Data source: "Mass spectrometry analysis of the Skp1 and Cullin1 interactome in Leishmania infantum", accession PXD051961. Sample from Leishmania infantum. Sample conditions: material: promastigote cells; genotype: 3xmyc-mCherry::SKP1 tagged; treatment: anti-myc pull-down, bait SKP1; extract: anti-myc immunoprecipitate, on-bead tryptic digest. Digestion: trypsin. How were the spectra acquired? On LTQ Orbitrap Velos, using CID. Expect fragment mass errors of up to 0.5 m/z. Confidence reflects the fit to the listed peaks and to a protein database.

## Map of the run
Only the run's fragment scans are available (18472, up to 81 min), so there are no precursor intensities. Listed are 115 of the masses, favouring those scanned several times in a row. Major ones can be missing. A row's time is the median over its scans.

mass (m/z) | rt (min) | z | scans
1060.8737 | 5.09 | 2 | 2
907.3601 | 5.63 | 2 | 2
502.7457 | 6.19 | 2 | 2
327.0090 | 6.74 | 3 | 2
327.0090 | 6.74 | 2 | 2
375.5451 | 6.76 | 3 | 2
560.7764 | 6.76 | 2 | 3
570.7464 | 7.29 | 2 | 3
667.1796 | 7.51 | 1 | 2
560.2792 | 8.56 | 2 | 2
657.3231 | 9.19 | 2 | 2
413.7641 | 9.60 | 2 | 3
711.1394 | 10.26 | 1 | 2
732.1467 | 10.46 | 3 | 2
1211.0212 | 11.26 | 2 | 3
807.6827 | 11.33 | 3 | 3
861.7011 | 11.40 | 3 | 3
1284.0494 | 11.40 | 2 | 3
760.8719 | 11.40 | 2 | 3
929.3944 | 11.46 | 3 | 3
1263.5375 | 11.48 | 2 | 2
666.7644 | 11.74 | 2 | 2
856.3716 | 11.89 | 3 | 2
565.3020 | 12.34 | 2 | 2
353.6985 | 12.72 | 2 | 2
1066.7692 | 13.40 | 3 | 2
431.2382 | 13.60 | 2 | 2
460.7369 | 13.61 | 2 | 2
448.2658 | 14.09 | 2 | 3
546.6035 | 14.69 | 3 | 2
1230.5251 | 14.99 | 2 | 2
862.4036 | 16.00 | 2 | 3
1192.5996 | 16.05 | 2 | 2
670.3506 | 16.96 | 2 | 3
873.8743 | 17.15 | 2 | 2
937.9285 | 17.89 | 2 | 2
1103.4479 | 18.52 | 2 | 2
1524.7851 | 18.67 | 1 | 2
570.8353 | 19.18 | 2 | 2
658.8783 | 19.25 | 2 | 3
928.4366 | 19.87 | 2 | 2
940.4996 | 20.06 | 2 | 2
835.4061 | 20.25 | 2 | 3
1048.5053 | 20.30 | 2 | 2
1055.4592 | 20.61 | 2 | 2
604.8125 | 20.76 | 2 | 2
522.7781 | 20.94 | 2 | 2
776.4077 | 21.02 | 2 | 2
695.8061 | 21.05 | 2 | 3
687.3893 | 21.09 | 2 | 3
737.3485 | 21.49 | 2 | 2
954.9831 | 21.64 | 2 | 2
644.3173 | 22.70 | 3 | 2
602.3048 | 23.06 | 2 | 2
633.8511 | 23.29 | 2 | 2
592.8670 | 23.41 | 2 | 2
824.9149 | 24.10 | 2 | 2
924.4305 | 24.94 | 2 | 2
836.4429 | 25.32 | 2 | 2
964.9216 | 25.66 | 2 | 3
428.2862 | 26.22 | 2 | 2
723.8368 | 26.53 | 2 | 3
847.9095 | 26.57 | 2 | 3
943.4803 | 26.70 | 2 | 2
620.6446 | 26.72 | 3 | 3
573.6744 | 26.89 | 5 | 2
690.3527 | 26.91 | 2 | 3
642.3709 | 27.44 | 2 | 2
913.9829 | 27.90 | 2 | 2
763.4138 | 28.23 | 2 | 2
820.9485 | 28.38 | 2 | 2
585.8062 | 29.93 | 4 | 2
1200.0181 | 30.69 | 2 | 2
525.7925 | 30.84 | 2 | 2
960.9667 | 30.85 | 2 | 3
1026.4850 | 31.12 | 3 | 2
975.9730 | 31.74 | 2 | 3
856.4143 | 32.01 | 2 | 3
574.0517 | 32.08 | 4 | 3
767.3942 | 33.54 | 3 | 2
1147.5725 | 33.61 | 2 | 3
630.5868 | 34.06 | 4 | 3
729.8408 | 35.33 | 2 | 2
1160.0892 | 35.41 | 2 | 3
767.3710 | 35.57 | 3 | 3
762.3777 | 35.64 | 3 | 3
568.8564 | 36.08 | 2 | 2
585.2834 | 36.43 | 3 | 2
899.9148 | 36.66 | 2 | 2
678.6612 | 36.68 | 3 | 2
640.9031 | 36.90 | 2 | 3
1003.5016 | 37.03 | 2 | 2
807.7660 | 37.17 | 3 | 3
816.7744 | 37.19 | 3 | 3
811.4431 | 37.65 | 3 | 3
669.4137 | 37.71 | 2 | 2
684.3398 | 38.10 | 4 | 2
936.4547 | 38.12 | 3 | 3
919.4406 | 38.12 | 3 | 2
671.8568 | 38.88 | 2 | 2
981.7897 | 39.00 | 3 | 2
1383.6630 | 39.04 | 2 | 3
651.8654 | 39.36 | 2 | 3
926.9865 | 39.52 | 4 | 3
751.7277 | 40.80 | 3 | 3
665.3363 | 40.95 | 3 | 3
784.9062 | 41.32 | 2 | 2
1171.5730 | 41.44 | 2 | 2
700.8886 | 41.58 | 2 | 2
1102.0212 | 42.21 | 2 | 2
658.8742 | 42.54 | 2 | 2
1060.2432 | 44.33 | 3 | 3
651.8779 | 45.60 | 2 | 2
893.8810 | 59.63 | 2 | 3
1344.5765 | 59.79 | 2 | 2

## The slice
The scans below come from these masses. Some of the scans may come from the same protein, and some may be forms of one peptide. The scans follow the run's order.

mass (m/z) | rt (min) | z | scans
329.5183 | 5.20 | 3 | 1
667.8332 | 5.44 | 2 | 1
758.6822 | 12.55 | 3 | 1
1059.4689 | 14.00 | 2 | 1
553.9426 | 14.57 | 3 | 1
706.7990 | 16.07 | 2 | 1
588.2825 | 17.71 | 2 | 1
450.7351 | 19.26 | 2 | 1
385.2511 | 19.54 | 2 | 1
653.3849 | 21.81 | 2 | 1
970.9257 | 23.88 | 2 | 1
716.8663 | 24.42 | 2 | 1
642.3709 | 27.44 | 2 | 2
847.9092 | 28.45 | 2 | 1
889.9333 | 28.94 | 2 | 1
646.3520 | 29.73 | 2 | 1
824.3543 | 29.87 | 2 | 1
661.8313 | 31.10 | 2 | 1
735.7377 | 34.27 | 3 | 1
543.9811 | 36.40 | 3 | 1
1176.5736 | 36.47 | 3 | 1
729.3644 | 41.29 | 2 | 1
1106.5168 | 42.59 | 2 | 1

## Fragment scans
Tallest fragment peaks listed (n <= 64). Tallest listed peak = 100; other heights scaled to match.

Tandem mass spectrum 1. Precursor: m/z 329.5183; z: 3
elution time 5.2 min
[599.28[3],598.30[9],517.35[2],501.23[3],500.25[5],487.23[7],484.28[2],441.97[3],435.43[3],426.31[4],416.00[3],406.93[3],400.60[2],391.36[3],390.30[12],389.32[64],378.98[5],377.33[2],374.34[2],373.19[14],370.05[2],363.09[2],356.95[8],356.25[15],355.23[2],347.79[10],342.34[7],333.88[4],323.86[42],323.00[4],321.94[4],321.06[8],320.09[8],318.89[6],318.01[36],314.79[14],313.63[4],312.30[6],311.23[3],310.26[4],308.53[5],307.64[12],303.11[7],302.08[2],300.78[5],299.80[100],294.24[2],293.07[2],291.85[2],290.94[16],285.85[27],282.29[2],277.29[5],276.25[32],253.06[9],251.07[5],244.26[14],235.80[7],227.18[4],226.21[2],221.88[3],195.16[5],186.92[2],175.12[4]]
Assignment: SREPQITR, probability 0.99
From: Hypothetical_protein_-_conserved (LINF_300005900, A0A6L0XJ62)
Peak annotations:
ion	m/z
y(1)	175.12
y(2)	276.25
y(3)	389.32
y(4)	517.35
y(5)^2+	307.64
b(2)	244.26
b(3)	373.19
b(5)	598.30
b(5)^2+	299.80
b(5)-18^2+	290.94
b(6)^2+ or b(3)-17	356.25
prec-18^3+	323.86
b(3) 13C	374.34
y(3) 13C	390.30
b(5) 13C	599.28

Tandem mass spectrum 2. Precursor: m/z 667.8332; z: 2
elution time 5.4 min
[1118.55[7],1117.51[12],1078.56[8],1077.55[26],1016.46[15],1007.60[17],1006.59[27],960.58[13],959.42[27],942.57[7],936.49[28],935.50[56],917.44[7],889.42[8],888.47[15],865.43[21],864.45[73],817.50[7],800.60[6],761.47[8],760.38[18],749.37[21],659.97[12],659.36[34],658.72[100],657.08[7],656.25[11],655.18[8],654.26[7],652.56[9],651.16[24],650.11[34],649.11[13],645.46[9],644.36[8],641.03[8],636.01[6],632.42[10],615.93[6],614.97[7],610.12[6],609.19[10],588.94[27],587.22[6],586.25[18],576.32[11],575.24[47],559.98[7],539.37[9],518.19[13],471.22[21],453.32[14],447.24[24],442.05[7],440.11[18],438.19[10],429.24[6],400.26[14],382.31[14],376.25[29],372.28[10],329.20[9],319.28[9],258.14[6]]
Assignment: SAVAAADSSGAAGTAK, probability 0.99
From: Ankyrin_repeats_(Many_copies)/Ankyrin_repeats_(3_ copies)/Ankyrin_repeat_-_putative (LINF_050011500, A0A6L0WLY3)
Peak annotations:
ion	m/z
y(3)	319.28
y(4)	376.25
y(5)	447.24
y(6)	518.19
y(7)	575.24
y(9)	749.37
y(10)	864.45
y(11)	935.50
y(12)	1006.59
y(13)	1077.55
y(13)^2+	539.37
y(14)^2+	588.94
b(3)	258.14
b(4)	329.20
b(5)	400.26
b(6)	471.22
b(7)	586.25
b(9)	760.38
b(10)	817.50
b(11)	888.47
b(12)	959.42
b(13)	1016.46
b(14)	1117.51
y(5)-18	429.24
y(8)-18	644.36
y(11)-18	917.44
b(5)-18	382.31
b(6)-18	453.32
b(8)-18	655.18
a(5)	372.28
prec-18^2+	658.72
y(7) 13C	576.32
b(7) 13C	587.22
b(9) 13C	761.47
y(10) 13C	865.43
b(11) 13C	889.42
y(11) 13C	936.49
b(12) 13C	960.58
y(12) 13C	1007.60
y(13) 13C	1078.56
b(14) 13C	1118.55

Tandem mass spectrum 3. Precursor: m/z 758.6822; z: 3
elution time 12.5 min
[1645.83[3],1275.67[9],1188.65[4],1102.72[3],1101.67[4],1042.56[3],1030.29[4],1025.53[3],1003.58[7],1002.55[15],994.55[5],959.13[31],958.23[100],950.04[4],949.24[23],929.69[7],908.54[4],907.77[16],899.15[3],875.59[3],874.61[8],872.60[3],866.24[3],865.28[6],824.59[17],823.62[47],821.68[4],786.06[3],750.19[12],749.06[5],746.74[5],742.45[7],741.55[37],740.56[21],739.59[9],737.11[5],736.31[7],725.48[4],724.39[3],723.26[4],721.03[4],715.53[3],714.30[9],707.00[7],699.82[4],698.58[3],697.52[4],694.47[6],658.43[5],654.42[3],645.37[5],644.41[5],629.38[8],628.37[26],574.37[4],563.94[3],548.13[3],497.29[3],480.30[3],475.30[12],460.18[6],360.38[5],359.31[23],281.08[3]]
Assignment: RGASAEESAVGEDQEEPATPSR selected as M+1, probability 0.65
From: MIZ/SP-RING_zinc_finger_containing_protein_-_putative (LINF_290033000, A0A6L0XLB3), if the peptide is right
Peak annotations:
ion	m/z
y(3)	359.31
y(4)	460.18
y(6)	628.37
y(12)^2+	658.43
b(14)^2+	694.47
b(16)	1645.83
b(16)^2+	823.62
b(18)^2+	907.77
b(19)^2+	958.23
b(15)-18^2+ or b(15)-17^2+	750.19
b(19)-18^2+ or b(19)-17^2+	949.24
y(3) 13C	360.38
y(6) 13C	629.38

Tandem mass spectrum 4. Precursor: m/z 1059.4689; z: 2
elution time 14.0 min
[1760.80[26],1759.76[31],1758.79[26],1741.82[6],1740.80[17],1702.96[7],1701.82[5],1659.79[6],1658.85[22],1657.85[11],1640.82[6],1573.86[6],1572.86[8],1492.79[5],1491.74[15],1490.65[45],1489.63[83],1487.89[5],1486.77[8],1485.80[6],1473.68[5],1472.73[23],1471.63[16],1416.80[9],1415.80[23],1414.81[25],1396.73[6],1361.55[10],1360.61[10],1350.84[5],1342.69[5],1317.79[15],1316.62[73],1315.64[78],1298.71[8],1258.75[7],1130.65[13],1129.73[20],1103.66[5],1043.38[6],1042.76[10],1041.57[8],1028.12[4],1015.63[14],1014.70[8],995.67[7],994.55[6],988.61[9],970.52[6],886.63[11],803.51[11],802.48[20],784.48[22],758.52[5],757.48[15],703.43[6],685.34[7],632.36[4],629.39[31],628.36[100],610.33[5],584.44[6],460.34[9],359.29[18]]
Assignment: GASAEESAVGEDQEEPATPSR selected as M+1, probability 0.99
From: MIZ/SP-RING_zinc_finger_containing_protein_-_putative (LINF_290033000, A0A6L0XLB3)
Peak annotations:
ion	m/z
y(3)	359.29
y(4)	460.34
y(6)	628.36
y(7)	757.48
y(8)	886.63
y(9)	1014.70
y(10)	1129.73
y(11)	1258.75
y(12)	1315.64
y(13)	1414.81
y(14)	1485.80
y(15)	1572.86
y(16)	1701.82
b(7)	632.36
b(8)	703.43
b(9)	802.48
b(11)	988.61
b(12)	1103.66
b(14)	1360.61
b(15)	1489.63
b(17)	1657.85
b(18)	1758.79
y(6)-18	610.33
y(12)-17	1298.71
y(13)-18	1396.73
b(8)-18	685.34
b(9)-18	784.48
b(11)-18	970.52
b(14)-18	1342.69
b(15)-18	1471.63
b(15)-17	1472.73
b(17)-17	1640.82
b(18)-18	1740.80
y(6) 13C	629.39
y(7) 13C	758.52
b(9) 13C	803.51
y(10) 13C	1130.65
y(12) 13C	1316.62
b(14) 13C	1361.55
y(13) 13C	1415.80
b(15)-17 13C	1473.68
b(15) 13C	1490.65
y(15) 13C	1573.86
b(18) 13C	1759.76

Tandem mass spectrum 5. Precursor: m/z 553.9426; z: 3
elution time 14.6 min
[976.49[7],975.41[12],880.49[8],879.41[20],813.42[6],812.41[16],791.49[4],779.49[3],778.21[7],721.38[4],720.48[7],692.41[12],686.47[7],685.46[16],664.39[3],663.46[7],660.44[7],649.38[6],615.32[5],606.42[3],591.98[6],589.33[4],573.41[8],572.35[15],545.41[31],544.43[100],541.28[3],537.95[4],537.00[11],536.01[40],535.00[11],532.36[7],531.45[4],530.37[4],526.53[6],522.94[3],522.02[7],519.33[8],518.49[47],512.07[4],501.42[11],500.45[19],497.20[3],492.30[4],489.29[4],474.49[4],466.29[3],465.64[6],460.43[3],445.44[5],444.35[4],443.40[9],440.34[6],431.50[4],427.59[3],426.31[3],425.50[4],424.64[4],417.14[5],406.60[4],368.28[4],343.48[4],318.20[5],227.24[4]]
Assignment: (pyro)-QAASHGNYYLEAKPK, probability 0.99
From: Putative 60S ribosomal protein L7 (LINJ_26_0150, A4I1V4)
Peak annotations:
ion	m/z
y(4)	443.40
y(5)	572.35
y(6)	685.46
y(10)^2+	591.98
y(11)^2+	660.44
b(7)	649.38
b(8)	812.41
b(9)	975.41
b(10)^2+	544.43
b(10)-18^2+	536.01
y(5) 13C	573.41
y(6) 13C	686.47
b(8) 13C	813.42
b(9) 13C	976.49

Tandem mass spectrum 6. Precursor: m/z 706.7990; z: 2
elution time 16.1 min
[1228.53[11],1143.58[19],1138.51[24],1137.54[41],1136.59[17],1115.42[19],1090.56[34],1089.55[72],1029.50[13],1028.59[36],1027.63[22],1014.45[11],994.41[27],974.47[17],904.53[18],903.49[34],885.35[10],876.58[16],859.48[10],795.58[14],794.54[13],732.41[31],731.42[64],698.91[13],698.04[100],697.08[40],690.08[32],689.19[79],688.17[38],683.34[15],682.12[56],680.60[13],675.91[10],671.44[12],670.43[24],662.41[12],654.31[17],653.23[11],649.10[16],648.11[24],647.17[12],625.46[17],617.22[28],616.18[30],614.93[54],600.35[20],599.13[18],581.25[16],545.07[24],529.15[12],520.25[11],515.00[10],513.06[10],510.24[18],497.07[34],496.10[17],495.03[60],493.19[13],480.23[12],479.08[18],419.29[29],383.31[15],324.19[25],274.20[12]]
Assignment: YC(cam)GEGDPNTPFR, probability 0.99
From: Uncharacterized protein (LINJ_16_1280, A4HX20)
Peak annotations:
ion	m/z
y(3)	419.29
y(4)	520.25
y(6)	731.42
y(8)	903.49
y(10)	1089.55
y(11)^2+	625.46
b(2)	324.19
b(4)	510.24
b(6)	682.12
b(9)	994.41
a(6)	654.31
prec-18^2+	698.04
y(6) 13C	732.41
y(8) 13C	904.53
y(10) 13C	1090.56

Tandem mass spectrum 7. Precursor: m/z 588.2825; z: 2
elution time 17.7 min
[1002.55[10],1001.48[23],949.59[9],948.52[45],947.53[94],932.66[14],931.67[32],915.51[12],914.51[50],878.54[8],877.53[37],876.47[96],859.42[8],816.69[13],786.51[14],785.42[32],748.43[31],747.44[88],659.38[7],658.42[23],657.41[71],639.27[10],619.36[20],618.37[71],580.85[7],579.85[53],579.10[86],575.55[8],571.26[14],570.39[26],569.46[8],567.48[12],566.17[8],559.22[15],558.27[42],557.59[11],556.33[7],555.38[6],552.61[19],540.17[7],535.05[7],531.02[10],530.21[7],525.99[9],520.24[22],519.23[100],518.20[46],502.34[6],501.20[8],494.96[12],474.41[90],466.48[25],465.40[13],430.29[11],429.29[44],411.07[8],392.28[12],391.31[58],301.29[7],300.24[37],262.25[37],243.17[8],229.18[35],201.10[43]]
Assignment: DLAEEVQESR, probability 0.99
From: Mut7-C_RNAse_domain_containing_protein_-_putative (LINF_320012500, A0A6L0XWM7)
Peak annotations:
ion	m/z
y(2)	262.25
y(3)	391.31
y(4)	519.23
y(5)	618.37
y(6)	747.44
y(7)	876.47
y(8)	947.53
y(8)^2+	474.41
y(9)^2+	531.02
b(2)	229.18
b(3)	300.24
b(4)	429.29
b(5)	558.27
b(6)	657.41
b(7)	785.42
b(8)	914.51
b(9)	1001.48
y(7)-17	859.42
y(8)-18^2+	465.40
b(5)-18	540.17
b(6)-18	639.27
a(2)	201.10
prec-18^2+	579.10
y(3) 13C	392.28
b(4) 13C	430.29
y(4) 13C	520.24
b(5) 13C	559.22
y(5) 13C	619.36
b(6) 13C	658.42
y(6) 13C	748.43
b(7) 13C	786.51
y(7) 13C	877.53
b(8) 13C	915.51
y(8) 13C	948.52
b(9) 13C	1002.55

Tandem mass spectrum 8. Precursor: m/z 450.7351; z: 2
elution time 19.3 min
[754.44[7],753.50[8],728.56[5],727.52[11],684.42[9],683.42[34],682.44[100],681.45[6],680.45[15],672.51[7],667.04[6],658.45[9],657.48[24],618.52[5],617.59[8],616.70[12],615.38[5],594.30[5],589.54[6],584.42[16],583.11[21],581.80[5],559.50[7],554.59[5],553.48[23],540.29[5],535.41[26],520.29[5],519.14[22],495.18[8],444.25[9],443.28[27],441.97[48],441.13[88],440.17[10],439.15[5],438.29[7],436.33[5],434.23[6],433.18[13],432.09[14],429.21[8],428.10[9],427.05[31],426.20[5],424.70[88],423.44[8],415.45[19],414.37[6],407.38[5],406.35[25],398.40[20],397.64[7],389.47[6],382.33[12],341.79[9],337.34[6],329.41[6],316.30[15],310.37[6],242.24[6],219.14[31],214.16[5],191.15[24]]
Assignment: FAYLVC(cam)K, probability 0.99
From: Putative 40S ribosomal protein S18 (LINJ_36_0990, A4ICP1)
Peak annotations:
ion	m/z
y(3)	406.35
y(5)	682.44
y(5)^2+	341.79
y(6)	753.50
b(2)	219.14
b(3)	382.33
b(4)	495.18
b(5)	594.30
a(2)	191.15
y(3) 13C	407.38
y(5) 13C	683.42

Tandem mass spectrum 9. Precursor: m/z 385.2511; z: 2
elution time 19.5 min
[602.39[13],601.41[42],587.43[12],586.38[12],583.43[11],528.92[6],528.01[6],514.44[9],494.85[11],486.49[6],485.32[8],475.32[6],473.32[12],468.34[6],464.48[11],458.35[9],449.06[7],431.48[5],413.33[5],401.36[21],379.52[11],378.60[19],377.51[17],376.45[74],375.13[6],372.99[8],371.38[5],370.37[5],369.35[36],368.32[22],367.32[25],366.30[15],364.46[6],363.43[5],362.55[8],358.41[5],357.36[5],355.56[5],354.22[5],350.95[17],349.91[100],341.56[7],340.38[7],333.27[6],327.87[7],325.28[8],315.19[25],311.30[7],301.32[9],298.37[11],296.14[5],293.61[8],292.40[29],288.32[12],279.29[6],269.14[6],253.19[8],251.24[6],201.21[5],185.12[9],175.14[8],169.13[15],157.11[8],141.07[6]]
Assignment: APSLLLR, probability 0.99
From: Uncharacterized protein (LINJ_16_1280, A4HX20)
Peak annotations:
ion	m/z
y(1)	175.14
y(2)	288.32
y(3)	401.36
y(4)	514.44
y(5)	601.41
y(5)^2+	301.32
y(6)^2+	349.91
b(2)	169.13
b(4)	369.35
y(5)-18	583.43
a(2)	141.07
prec-18^2+	376.45
b(4) 13C	370.37
y(5) 13C	602.39

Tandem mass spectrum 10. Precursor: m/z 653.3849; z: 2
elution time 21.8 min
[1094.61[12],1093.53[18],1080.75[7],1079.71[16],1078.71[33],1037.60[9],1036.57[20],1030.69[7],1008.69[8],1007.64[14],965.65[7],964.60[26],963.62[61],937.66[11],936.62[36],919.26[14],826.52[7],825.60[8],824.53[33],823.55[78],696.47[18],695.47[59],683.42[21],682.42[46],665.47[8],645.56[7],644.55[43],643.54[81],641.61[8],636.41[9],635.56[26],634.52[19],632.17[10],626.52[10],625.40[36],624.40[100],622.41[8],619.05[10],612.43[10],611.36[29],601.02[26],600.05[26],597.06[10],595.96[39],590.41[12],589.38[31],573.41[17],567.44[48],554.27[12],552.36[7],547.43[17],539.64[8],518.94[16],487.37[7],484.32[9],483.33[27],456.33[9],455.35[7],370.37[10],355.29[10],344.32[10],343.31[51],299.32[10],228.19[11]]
Assignment: VQAAIQAPALPAR, probability 0.99
From: Kinesin-like protein (LINF_130021600, A0A6L0WY71)
Peak annotations:
ion	m/z
y(3)	343.31
y(4)	456.33
y(6)	624.40
y(7)	695.47
y(8)	823.55
y(9)	936.62
y(10)	1007.64
y(11)	1078.71
b(2)	228.19
b(3)	299.32
b(4)	370.37
b(5)	483.33
b(6)	611.36
b(7)	682.42
b(10)	963.62
b(7)-17	665.47
a(5)	455.35
b(5) 13C	484.32
b(6) 13C	612.43
y(6) 13C	625.40
b(7) 13C	683.42
y(7) 13C	696.47
y(8) 13C	824.53
y(9) 13C	937.66
b(10) 13C	964.60
y(10) 13C	1008.69
y(11) 13C	1079.71

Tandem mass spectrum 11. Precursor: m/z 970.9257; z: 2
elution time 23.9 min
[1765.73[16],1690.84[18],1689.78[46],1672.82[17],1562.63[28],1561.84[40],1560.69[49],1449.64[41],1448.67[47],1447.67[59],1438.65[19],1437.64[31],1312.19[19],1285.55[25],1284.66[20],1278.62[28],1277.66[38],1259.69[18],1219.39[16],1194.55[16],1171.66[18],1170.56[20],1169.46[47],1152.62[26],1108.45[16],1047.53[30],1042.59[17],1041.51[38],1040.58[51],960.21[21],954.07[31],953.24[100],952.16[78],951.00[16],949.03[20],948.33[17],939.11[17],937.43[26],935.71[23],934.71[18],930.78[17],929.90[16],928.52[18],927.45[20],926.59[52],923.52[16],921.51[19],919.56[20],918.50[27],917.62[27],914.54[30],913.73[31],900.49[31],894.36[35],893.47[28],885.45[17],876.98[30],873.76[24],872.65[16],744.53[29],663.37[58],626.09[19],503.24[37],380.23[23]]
Assignment: IHEIYDEFTEC(cam)PAC(cam)R selected as M+1, probability 0.99
From: Mut7-C_RNAse_domain_containing_protein_-_putative (LINF_320012500, A0A6L0XWM7)
Peak annotations:
ion	m/z
y(4)	503.24
y(5)	663.37
y(7)	893.47
y(8)	1040.58
y(9)	1169.46
y(10)	1284.66
y(11)	1447.67
y(12)	1560.69
y(13)	1689.78
b(3)	380.23
b(7)	900.49
b(8)	1047.53
b(10)	1277.66
b(11)	1437.64
b(14)	1765.73
y(9)-17	1152.62
y(13)-17	1672.82
b(10)-18	1259.69
y(8) 13C	1041.51
y(9) 13C	1170.56
b(10) 13C	1278.62
b(11) 13C	1438.65
y(11) 13C	1448.67
y(12) 13C	1561.84
y(13) 13C	1690.84

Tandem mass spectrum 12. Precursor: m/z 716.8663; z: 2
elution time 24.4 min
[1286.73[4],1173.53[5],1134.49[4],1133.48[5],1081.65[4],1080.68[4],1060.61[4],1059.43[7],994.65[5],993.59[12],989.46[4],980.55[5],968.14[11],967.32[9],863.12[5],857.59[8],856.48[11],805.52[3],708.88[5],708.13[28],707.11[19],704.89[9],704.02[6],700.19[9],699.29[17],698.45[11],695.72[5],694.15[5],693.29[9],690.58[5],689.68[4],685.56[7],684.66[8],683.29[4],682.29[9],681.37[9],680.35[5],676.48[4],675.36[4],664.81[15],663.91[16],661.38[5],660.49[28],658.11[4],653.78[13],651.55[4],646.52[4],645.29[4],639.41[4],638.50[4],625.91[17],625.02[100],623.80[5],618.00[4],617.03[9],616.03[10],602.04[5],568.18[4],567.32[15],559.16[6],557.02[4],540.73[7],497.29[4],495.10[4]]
Assignment: (ac)-AAPASHYTFANLK, probability 0.99
From: Hypothetical_protein_-_conserved (LINF_030006300, A0A6L0WRL0)
Peak annotations:
ion	m/z
y(6)	693.29
y(7)	856.48
y(8)	993.59
y(9)	1080.68
y(11)^2+	625.02
y(12)^2+	660.49
b(10)	1059.43
b(11)	1173.53
b(12)	1286.73
y(6)-18	675.36
y(10)-18^2+	567.32
y(11)-18^2+	616.03
prec-18^2+	708.13
y(6) 13C	694.15
y(8) 13C	994.65
b(10) 13C	1060.61

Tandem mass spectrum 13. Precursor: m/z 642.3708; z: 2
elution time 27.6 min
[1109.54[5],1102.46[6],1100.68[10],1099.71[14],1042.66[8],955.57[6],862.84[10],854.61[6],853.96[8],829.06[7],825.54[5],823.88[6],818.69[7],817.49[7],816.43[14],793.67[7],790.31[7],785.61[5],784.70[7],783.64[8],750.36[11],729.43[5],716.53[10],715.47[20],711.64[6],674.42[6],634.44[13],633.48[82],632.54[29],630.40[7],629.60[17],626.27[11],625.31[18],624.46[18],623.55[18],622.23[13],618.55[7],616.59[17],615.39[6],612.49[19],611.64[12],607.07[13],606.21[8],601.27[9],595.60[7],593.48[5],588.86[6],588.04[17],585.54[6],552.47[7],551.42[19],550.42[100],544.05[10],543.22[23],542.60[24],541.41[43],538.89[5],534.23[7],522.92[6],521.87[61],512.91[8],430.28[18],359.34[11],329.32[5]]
Assignment: ALGPETATLAALR, probability 0.99
From: Hypothetical_protein_-_conserved (LINF_350031300, A0A6L0XQK9)
Peak annotations:
ion	m/z
y(3)	359.34
y(4)	430.28
y(5)	543.22
y(7)	715.47
y(8)	816.43
y(10)	1042.66
y(10)^2+	521.87
y(11)	1099.71
y(11)^2+	550.42
y(12)^2+	607.07
b(9)	854.61
b(12)	1109.54
b(7)-18	622.23
prec-18^2+	633.48
y(5) 13C	544.05
y(7) 13C	716.53
y(8) 13C	817.49
y(11) 13C	1100.68

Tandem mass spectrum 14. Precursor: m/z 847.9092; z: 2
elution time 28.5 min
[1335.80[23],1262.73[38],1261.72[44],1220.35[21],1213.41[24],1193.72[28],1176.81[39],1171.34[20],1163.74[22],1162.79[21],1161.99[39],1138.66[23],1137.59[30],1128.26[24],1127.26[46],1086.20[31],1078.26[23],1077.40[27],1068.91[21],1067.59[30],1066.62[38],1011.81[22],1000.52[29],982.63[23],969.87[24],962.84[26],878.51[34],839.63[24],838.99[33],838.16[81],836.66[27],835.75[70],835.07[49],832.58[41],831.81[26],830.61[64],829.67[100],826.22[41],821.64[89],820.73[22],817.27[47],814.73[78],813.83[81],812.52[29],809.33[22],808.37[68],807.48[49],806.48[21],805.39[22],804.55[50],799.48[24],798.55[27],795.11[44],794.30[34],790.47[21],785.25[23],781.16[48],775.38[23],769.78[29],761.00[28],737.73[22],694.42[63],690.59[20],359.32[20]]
Assignment: ALENEASTAIEQDFR selected as M+1, probability 0.85
From: Uncharacterized protein (LINJ_16_1280, A4HX20)
Peak annotations:
ion	m/z
y(5)	694.42
y(6)	807.48
y(7)	878.51
y(9)	1066.62
y(10)	1137.59
b(10)	1000.52
y(6)-17	790.47
b(8)-18	798.55
b(10)-18	982.63
prec-18^2+	838.16
y(9) 13C	1067.59
y(10) 13C	1138.66

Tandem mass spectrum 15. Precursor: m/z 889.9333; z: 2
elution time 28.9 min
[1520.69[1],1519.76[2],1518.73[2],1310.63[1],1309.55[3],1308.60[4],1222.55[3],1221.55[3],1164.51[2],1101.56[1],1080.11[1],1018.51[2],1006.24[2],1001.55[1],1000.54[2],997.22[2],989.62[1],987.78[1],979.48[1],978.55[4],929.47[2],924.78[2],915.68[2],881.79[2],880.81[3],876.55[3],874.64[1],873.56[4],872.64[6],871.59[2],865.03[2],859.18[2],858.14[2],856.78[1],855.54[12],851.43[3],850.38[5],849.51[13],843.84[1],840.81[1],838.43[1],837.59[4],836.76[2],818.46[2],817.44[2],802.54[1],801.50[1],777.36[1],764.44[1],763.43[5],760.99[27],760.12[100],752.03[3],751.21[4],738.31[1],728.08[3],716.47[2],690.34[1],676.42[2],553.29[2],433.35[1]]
Assignment: FIPISGWQGDNM(ox)IER, probability 0.99
From: Elongation factor 1-alpha (LINJ_17_0110, E9AGP5)
Peak annotations:
ion	m/z
y(8)	978.55
y(10)	1221.55
y(11)	1308.60
y(13)	1518.73
y(13)^2+	760.12
b(8)	929.47
b(10)	1101.56
y(8) 13C	979.48
y(10) 13C	1222.55
y(11) 13C	1309.55
y(13) 13C	1519.76

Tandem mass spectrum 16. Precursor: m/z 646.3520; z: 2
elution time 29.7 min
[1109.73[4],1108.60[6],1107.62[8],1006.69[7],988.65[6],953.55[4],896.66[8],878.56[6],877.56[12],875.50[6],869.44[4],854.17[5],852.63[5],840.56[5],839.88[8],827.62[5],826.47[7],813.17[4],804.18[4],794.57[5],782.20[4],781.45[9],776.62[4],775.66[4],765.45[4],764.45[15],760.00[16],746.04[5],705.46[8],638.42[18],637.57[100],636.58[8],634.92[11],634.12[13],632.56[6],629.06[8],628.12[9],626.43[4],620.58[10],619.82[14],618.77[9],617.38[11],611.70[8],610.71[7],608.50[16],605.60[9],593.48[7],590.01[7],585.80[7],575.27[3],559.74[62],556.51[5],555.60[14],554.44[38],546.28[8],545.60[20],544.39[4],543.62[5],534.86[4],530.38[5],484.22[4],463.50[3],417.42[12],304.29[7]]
Assignment: IATELM(ox)SLIER, probability 0.99
From: Kinesin-like protein (LINF_190007400, A0A6L0XIJ3)
Peak annotations:
ion	m/z
y(2)	304.29
y(3)	417.42
y(4)	530.38
y(5)	617.38
y(6)	764.45
y(7)	877.56
y(8)	1006.69
y(9)	1107.62
y(9)^2+	554.44
b(8)	875.50
prec-18^2+	637.57
y(6) 13C	765.45
y(7) 13C	878.56
y(9) 13C	1108.60

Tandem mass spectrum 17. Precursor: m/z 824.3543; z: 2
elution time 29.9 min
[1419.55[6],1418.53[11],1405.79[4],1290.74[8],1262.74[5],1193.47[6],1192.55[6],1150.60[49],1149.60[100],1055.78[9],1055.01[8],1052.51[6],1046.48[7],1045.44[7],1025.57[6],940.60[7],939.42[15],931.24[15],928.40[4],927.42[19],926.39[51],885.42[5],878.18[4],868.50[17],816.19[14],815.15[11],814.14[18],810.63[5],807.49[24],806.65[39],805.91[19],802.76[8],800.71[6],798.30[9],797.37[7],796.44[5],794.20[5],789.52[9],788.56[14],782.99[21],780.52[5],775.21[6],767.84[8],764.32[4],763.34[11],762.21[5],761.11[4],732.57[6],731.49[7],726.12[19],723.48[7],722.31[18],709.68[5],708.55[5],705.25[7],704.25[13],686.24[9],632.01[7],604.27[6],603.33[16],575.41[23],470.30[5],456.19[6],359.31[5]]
Assignment: FSAESTVYC(cam)FPEPN, probability 0.99
From: Hypothetical_protein_-_conserved (LINF_350031300, A0A6L0XQK9)
Peak annotations:
ion	m/z
y(3)	359.31
y(4)	456.19
y(5)	603.33
y(6)	763.34
y(7)	926.39
y(8)	1025.57
b(7)	722.31
b(8)	885.42
b(9)	1045.44
b(10)	1192.55
b(12)	1418.53
b(7)-18	704.25
prec-17^2+	816.19
y(5) 13C	604.27
b(7)-18 13C	705.25
b(7) 13C	723.48
y(6) 13C	764.32
y(7) 13C	927.42
b(12) 13C	1419.55

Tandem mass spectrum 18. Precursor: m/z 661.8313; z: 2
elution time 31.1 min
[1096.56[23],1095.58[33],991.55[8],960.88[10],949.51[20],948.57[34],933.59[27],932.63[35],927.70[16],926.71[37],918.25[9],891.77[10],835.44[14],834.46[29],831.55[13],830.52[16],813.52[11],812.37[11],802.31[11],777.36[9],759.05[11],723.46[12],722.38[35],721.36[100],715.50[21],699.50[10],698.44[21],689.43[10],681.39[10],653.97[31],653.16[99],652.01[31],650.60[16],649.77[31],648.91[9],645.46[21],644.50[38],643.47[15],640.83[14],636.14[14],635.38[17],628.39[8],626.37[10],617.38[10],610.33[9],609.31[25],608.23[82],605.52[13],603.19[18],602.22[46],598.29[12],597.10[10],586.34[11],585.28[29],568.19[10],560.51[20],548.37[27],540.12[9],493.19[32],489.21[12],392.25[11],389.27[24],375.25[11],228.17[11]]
Assignment: LNFNLLDTC(cam)GR, probability 0.99
From: Ankyrin_repeats_(Many_copies)/Ankyrin_repeats_(3_ copies)/Ankyrin_repeat_-_putative (LINF_050011500, A0A6L0WLY3)
Peak annotations:
ion	m/z
y(3)	392.25
y(4)	493.19
y(5)	608.23
y(6)	721.36
y(7)	834.46
y(8)	948.57
y(9)	1095.58
y(9)^2+	548.37
y(10)^2+	605.52
b(2)	228.17
b(3)	375.25
b(4)	489.21
b(5)	602.22
b(6)	715.50
b(7)	830.52
b(5)-17	585.28
b(6)-17	698.44
b(7)-18	812.37
prec-18^2+	653.16
b(5)-17 13C	586.34
b(5) 13C	603.19
y(5) 13C	609.31
b(6)-17 13C	699.50
y(6) 13C	722.38
y(7) 13C	835.44
y(8) 13C	949.51
y(9) 13C	1096.56

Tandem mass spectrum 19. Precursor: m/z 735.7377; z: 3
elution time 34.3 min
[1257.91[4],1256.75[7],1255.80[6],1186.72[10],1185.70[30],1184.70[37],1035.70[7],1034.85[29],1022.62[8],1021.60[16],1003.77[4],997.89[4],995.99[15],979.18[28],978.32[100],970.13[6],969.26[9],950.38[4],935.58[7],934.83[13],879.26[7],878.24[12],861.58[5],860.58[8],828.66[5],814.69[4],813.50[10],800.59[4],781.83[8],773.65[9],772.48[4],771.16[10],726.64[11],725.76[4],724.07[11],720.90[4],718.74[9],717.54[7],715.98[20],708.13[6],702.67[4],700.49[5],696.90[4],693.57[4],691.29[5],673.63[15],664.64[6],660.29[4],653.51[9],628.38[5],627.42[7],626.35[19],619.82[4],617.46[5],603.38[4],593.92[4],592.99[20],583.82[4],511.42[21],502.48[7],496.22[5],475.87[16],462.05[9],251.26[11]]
Assignment: HLSIAQYHAPNLSFPLLQR, probability 0.99
From: 60S ribosomal protein L18a (LINF_320014400, A0A6L0XMX3)
Peak annotations:
ion	m/z
y(5)	626.35
y(6)	773.65
y(7)	860.58
y(10)	1184.70
y(10)^2+	592.99
y(11)	1255.80
y(12)^2+	696.90
y(15)^2+	878.24
y(16)^2+	934.83
y(17)^2+	978.32
y(18)^2+	1034.85
b(2)	251.26
b(7)	813.50
b(8)^2+	475.87
b(9)	1021.60
b(12)^2+	673.63
y(17)-18^2+	969.26
b(9)-18^2+	502.48
b(9)^2+ or y(4)-18	511.42
y(5) 13C	627.42
b(7) 13C	814.69
y(7) 13C	861.58
b(9) 13C	1022.62
y(10) 13C	1185.70

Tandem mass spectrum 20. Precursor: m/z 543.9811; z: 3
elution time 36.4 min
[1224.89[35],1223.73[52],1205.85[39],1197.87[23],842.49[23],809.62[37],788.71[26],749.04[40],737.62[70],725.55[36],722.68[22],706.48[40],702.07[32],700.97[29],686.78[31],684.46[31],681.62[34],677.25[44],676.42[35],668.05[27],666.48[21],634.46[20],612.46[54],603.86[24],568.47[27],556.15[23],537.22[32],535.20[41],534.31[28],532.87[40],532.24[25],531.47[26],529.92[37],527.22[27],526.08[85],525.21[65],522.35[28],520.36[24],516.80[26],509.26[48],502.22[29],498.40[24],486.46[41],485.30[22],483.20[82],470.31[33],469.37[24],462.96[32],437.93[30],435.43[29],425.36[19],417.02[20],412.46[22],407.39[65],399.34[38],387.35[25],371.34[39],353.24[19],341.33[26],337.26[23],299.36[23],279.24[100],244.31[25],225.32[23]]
Assignment: GVAGALVLSGVDAIKPY, probability 0.99
From: ADP/ATP translocase (LINF_190006800, A0A6L0X8Y3)
Peak annotations:
ion	m/z
y(2)	279.24
y(3)	407.39
y(4)	520.36
y(6)	706.48
y(14)^2+	702.07
y(15)^2+	737.62
b(6)	469.37
b(7)	568.47
b(8)	681.62
b(8)^2+	341.33
b(11)^2+	462.96
b(13)^2+	556.15
b(14)	1223.73
b(14)^2+	612.46
b(15)^2+	676.42
b(14) 13C	1224.89

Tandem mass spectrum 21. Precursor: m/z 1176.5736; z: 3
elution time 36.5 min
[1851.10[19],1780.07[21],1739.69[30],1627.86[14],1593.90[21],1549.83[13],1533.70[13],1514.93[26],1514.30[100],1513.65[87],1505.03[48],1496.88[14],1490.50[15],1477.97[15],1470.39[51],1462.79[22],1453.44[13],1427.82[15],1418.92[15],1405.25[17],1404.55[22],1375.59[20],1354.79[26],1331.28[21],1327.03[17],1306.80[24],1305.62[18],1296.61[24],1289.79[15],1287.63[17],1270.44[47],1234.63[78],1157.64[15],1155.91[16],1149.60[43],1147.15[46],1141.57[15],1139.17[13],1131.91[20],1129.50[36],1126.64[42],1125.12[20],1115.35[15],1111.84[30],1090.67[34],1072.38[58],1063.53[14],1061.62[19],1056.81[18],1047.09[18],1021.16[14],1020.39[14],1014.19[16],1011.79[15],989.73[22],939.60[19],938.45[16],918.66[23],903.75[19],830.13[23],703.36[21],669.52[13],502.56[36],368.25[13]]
Assignment: TC(cam)EWSDAVGGHTLPLSSPAAAIASGTASELSPETR selected as M+1, probability 0.90
From: Hypothetical_protein_-_conserved (LINF_280036700, A0A6L0XUJ9)
Peak annotations:
ion	m/z
y(4)	502.56
y(8)	918.66
y(9)	989.73
y(10)	1090.67
y(12)	1234.63
y(14)	1418.92
y(27)^2+	1289.79
b(10)	1063.53
b(22)^2+	1111.84
b(23)^2+	1147.15
b(31)^2+	1513.65
b(18)-18^2+	939.60
b(29)-18^2+	1404.55
y(13) or b(27)^2+	1305.62

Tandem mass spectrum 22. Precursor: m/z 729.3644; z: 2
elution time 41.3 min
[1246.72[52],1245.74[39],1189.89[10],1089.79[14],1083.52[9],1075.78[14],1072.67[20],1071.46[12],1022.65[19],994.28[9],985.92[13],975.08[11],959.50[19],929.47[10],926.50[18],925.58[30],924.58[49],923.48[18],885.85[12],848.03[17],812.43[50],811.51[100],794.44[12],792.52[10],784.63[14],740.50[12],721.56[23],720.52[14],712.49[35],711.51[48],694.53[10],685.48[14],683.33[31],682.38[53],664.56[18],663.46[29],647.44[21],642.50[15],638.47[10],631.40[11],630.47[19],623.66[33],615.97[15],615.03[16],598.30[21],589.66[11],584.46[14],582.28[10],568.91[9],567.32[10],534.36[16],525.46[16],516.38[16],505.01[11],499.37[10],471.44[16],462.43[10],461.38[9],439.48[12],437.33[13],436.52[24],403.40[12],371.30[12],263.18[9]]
Assignment: VLSSFIEDMFNR, probability 0.90
From: Histone H2B (LINF_280007000, A0A6L0XI81)
Peak annotations:
ion	m/z
y(3)	436.52
y(4)	567.32
y(5)	682.38
y(6)	811.51
y(7)	924.58
y(8)	1071.46
y(10)	1245.74
y(10)^2+	623.66
b(5)	534.36
b(6)	647.44
b(9)	1022.65
y(6)-17	794.44
b(5)-18	516.38
prec-18^2+	720.52
y(5) 13C	683.33
y(6) 13C	812.43
y(7) 13C	925.58

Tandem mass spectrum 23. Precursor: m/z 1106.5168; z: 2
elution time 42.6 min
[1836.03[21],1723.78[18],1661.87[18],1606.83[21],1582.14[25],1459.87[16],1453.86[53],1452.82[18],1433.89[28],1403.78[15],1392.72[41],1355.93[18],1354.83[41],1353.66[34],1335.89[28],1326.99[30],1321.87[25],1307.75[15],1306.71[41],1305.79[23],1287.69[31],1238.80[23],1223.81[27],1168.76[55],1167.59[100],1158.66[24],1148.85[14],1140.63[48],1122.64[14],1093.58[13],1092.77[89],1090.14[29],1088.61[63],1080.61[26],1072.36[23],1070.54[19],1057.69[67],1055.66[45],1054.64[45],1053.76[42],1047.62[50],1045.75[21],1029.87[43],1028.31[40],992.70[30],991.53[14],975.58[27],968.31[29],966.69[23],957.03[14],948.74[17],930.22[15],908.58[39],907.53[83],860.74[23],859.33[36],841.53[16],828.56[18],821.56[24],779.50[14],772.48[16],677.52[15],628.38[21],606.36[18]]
Assignment: DALSDEEVDALFSTLDTENK, probability 0.99
From: I/6_autoantigen-like_protein (LINF_220020700, A0A6L0XF94)
Peak annotations:
ion	m/z
y(5)	606.36
y(8)	907.53
y(9)	1054.64
y(10)	1167.59
y(11)	1238.80
y(12)	1353.66
y(12)^2+	677.52
y(13)	1452.82
y(17)^2+	957.03
b(8)	859.33
b(11)	1158.66
b(12)	1305.79
b(13)	1392.72
b(15)	1606.83
b(8)-18	841.53
b(11)-18	1140.63
b(12)-18	1287.69
y(8) 13C	908.58
y(10) 13C	1168.76

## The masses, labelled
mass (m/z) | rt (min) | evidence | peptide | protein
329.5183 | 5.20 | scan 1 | SREPQITR | Hypothetical_protein_-_conserved (A0A6L0XJ62)
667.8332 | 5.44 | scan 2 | SAVAAADSSGAAGTAK | Ankyrin_repeats_(Many_copies)/Ankyrin_repeats_(3_ copies)/Ankyrin_repeat_-_putative (A0A6L0WLY3)
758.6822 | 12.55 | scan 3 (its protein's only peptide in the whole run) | RGASAEESAVGEDQEEPATPSR selected as M+1 (uncertain) | MIZ/SP-RING_zinc_finger_containing_protein_-_putative (A0A6L0XLB3), if the peptide is right (rests on one peptide)
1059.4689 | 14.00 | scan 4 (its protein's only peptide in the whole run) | GASAEESAVGEDQEEPATPSR selected as M+1 | MIZ/SP-RING_zinc_finger_containing_protein_-_putative (A0A6L0XLB3) (rests on one peptide)
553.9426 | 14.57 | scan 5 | (pyro)-QAASHGNYYLEAKPK | Putative 60S ribosomal protein L7 (A4I1V4)
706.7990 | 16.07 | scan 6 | YC(cam)GEGDPNTPFR | Uncharacterized protein (A4HX20)
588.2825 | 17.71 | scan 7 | DLAEEVQESR | Mut7-C_RNAse_domain_containing_protein_-_putative (A0A6L0XWM7)
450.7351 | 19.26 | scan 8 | FAYLVC(cam)K | Putative 40S ribosomal protein S18 (A4ICP1)
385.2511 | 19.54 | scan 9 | APSLLLR | Uncharacterized protein (A4HX20)
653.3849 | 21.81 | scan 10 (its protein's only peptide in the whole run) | VQAAIQAPALPAR | Kinesin-like protein (A0A6L0WY71) (rests on one peptide)
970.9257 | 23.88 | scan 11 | IHEIYDEFTEC(cam)PAC(cam)R selected as M+1 | Mut7-C_RNAse_domain_containing_protein_-_putative (A0A6L0XWM7)
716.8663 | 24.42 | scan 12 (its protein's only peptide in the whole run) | (ac)-AAPASHYTFANLK | Hypothetical_protein_-_conserved (A0A6L0WRL0) (rests on one peptide)
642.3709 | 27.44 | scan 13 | ALGPETATLAALR | Hypothetical_protein_-_conserved (A0A6L0XQK9)
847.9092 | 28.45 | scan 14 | ALENEASTAIEQDFR selected as M+1 | Uncharacterized protein (A4HX20)
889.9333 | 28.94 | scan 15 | FIPISGWQGDNM(ox)IER | Elongation factor 1-alpha (E9AGP5)
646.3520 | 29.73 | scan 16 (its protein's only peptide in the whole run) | IATELM(ox)SLIER | Kinesin-like protein (A0A6L0XIJ3) (rests on one peptide)
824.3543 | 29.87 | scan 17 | FSAESTVYC(cam)FPEPN | Hypothetical_protein_-_conserved (A0A6L0XQK9)
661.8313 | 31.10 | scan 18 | LNFNLLDTC(cam)GR | Ankyrin_repeats_(Many_copies)/Ankyrin_repeats_(3_ copies)/Ankyrin_repeat_-_putative (A0A6L0WLY3)
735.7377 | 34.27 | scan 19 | HLSIAQYHAPNLSFPLLQR | 60S ribosomal protein L18a (A0A6L0XMX3)
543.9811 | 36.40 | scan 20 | GVAGALVLSGVDAIKPY | ADP/ATP translocase (A0A6L0X8Y3)
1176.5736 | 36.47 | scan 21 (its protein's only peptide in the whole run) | TC(cam)EWSDAVGGHTLPLSSPAAAIASGTASELSPETR selected as M+1 | Hypothetical_protein_-_conserved (A0A6L0XUJ9) (rests on one peptide)
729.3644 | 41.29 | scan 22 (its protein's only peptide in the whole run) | VLSSFIEDMFNR | Histone H2B (A0A6L0XI81) (rests on one peptide)
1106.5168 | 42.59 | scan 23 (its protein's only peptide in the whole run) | DALSDEEVDALFSTLDTENK | I/6_autoantigen-like_protein (A0A6L0XF94) (rests on one peptide)

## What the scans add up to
- Scans 2 and 18: 2 peptides of Ankyrin_repeats_(Many_copies)/Ankyrin_repeats_(3_ copies)/Ankyrin_repeat_-_putative (LINF_050011500, A0A6L0WLY3). These scans cover residues 533-543 and 1742-1757 of its 1914 residues.
- Scans 6, 9 and 14: 3 peptides of Uncharacterized protein (LINJ_16_1280, A4HX20). These scans cover residues 322-333, 1108-1114 and 1643-1657 of its 1814 residues.
- Scans 7 and 11: 2 peptides of Mut7-C_RNAse_domain_containing_protein_-_putative (LINF_320012500, A0A6L0XWM7). These scans cover residues 180-194 and 273-282 of its 296 residues.
- Scans 13 and 17: 2 peptides of Hypothetical_protein_-_conserved (LINF_350031300, A0A6L0XQK9). These scans cover residues 296-322 of its 322 residues.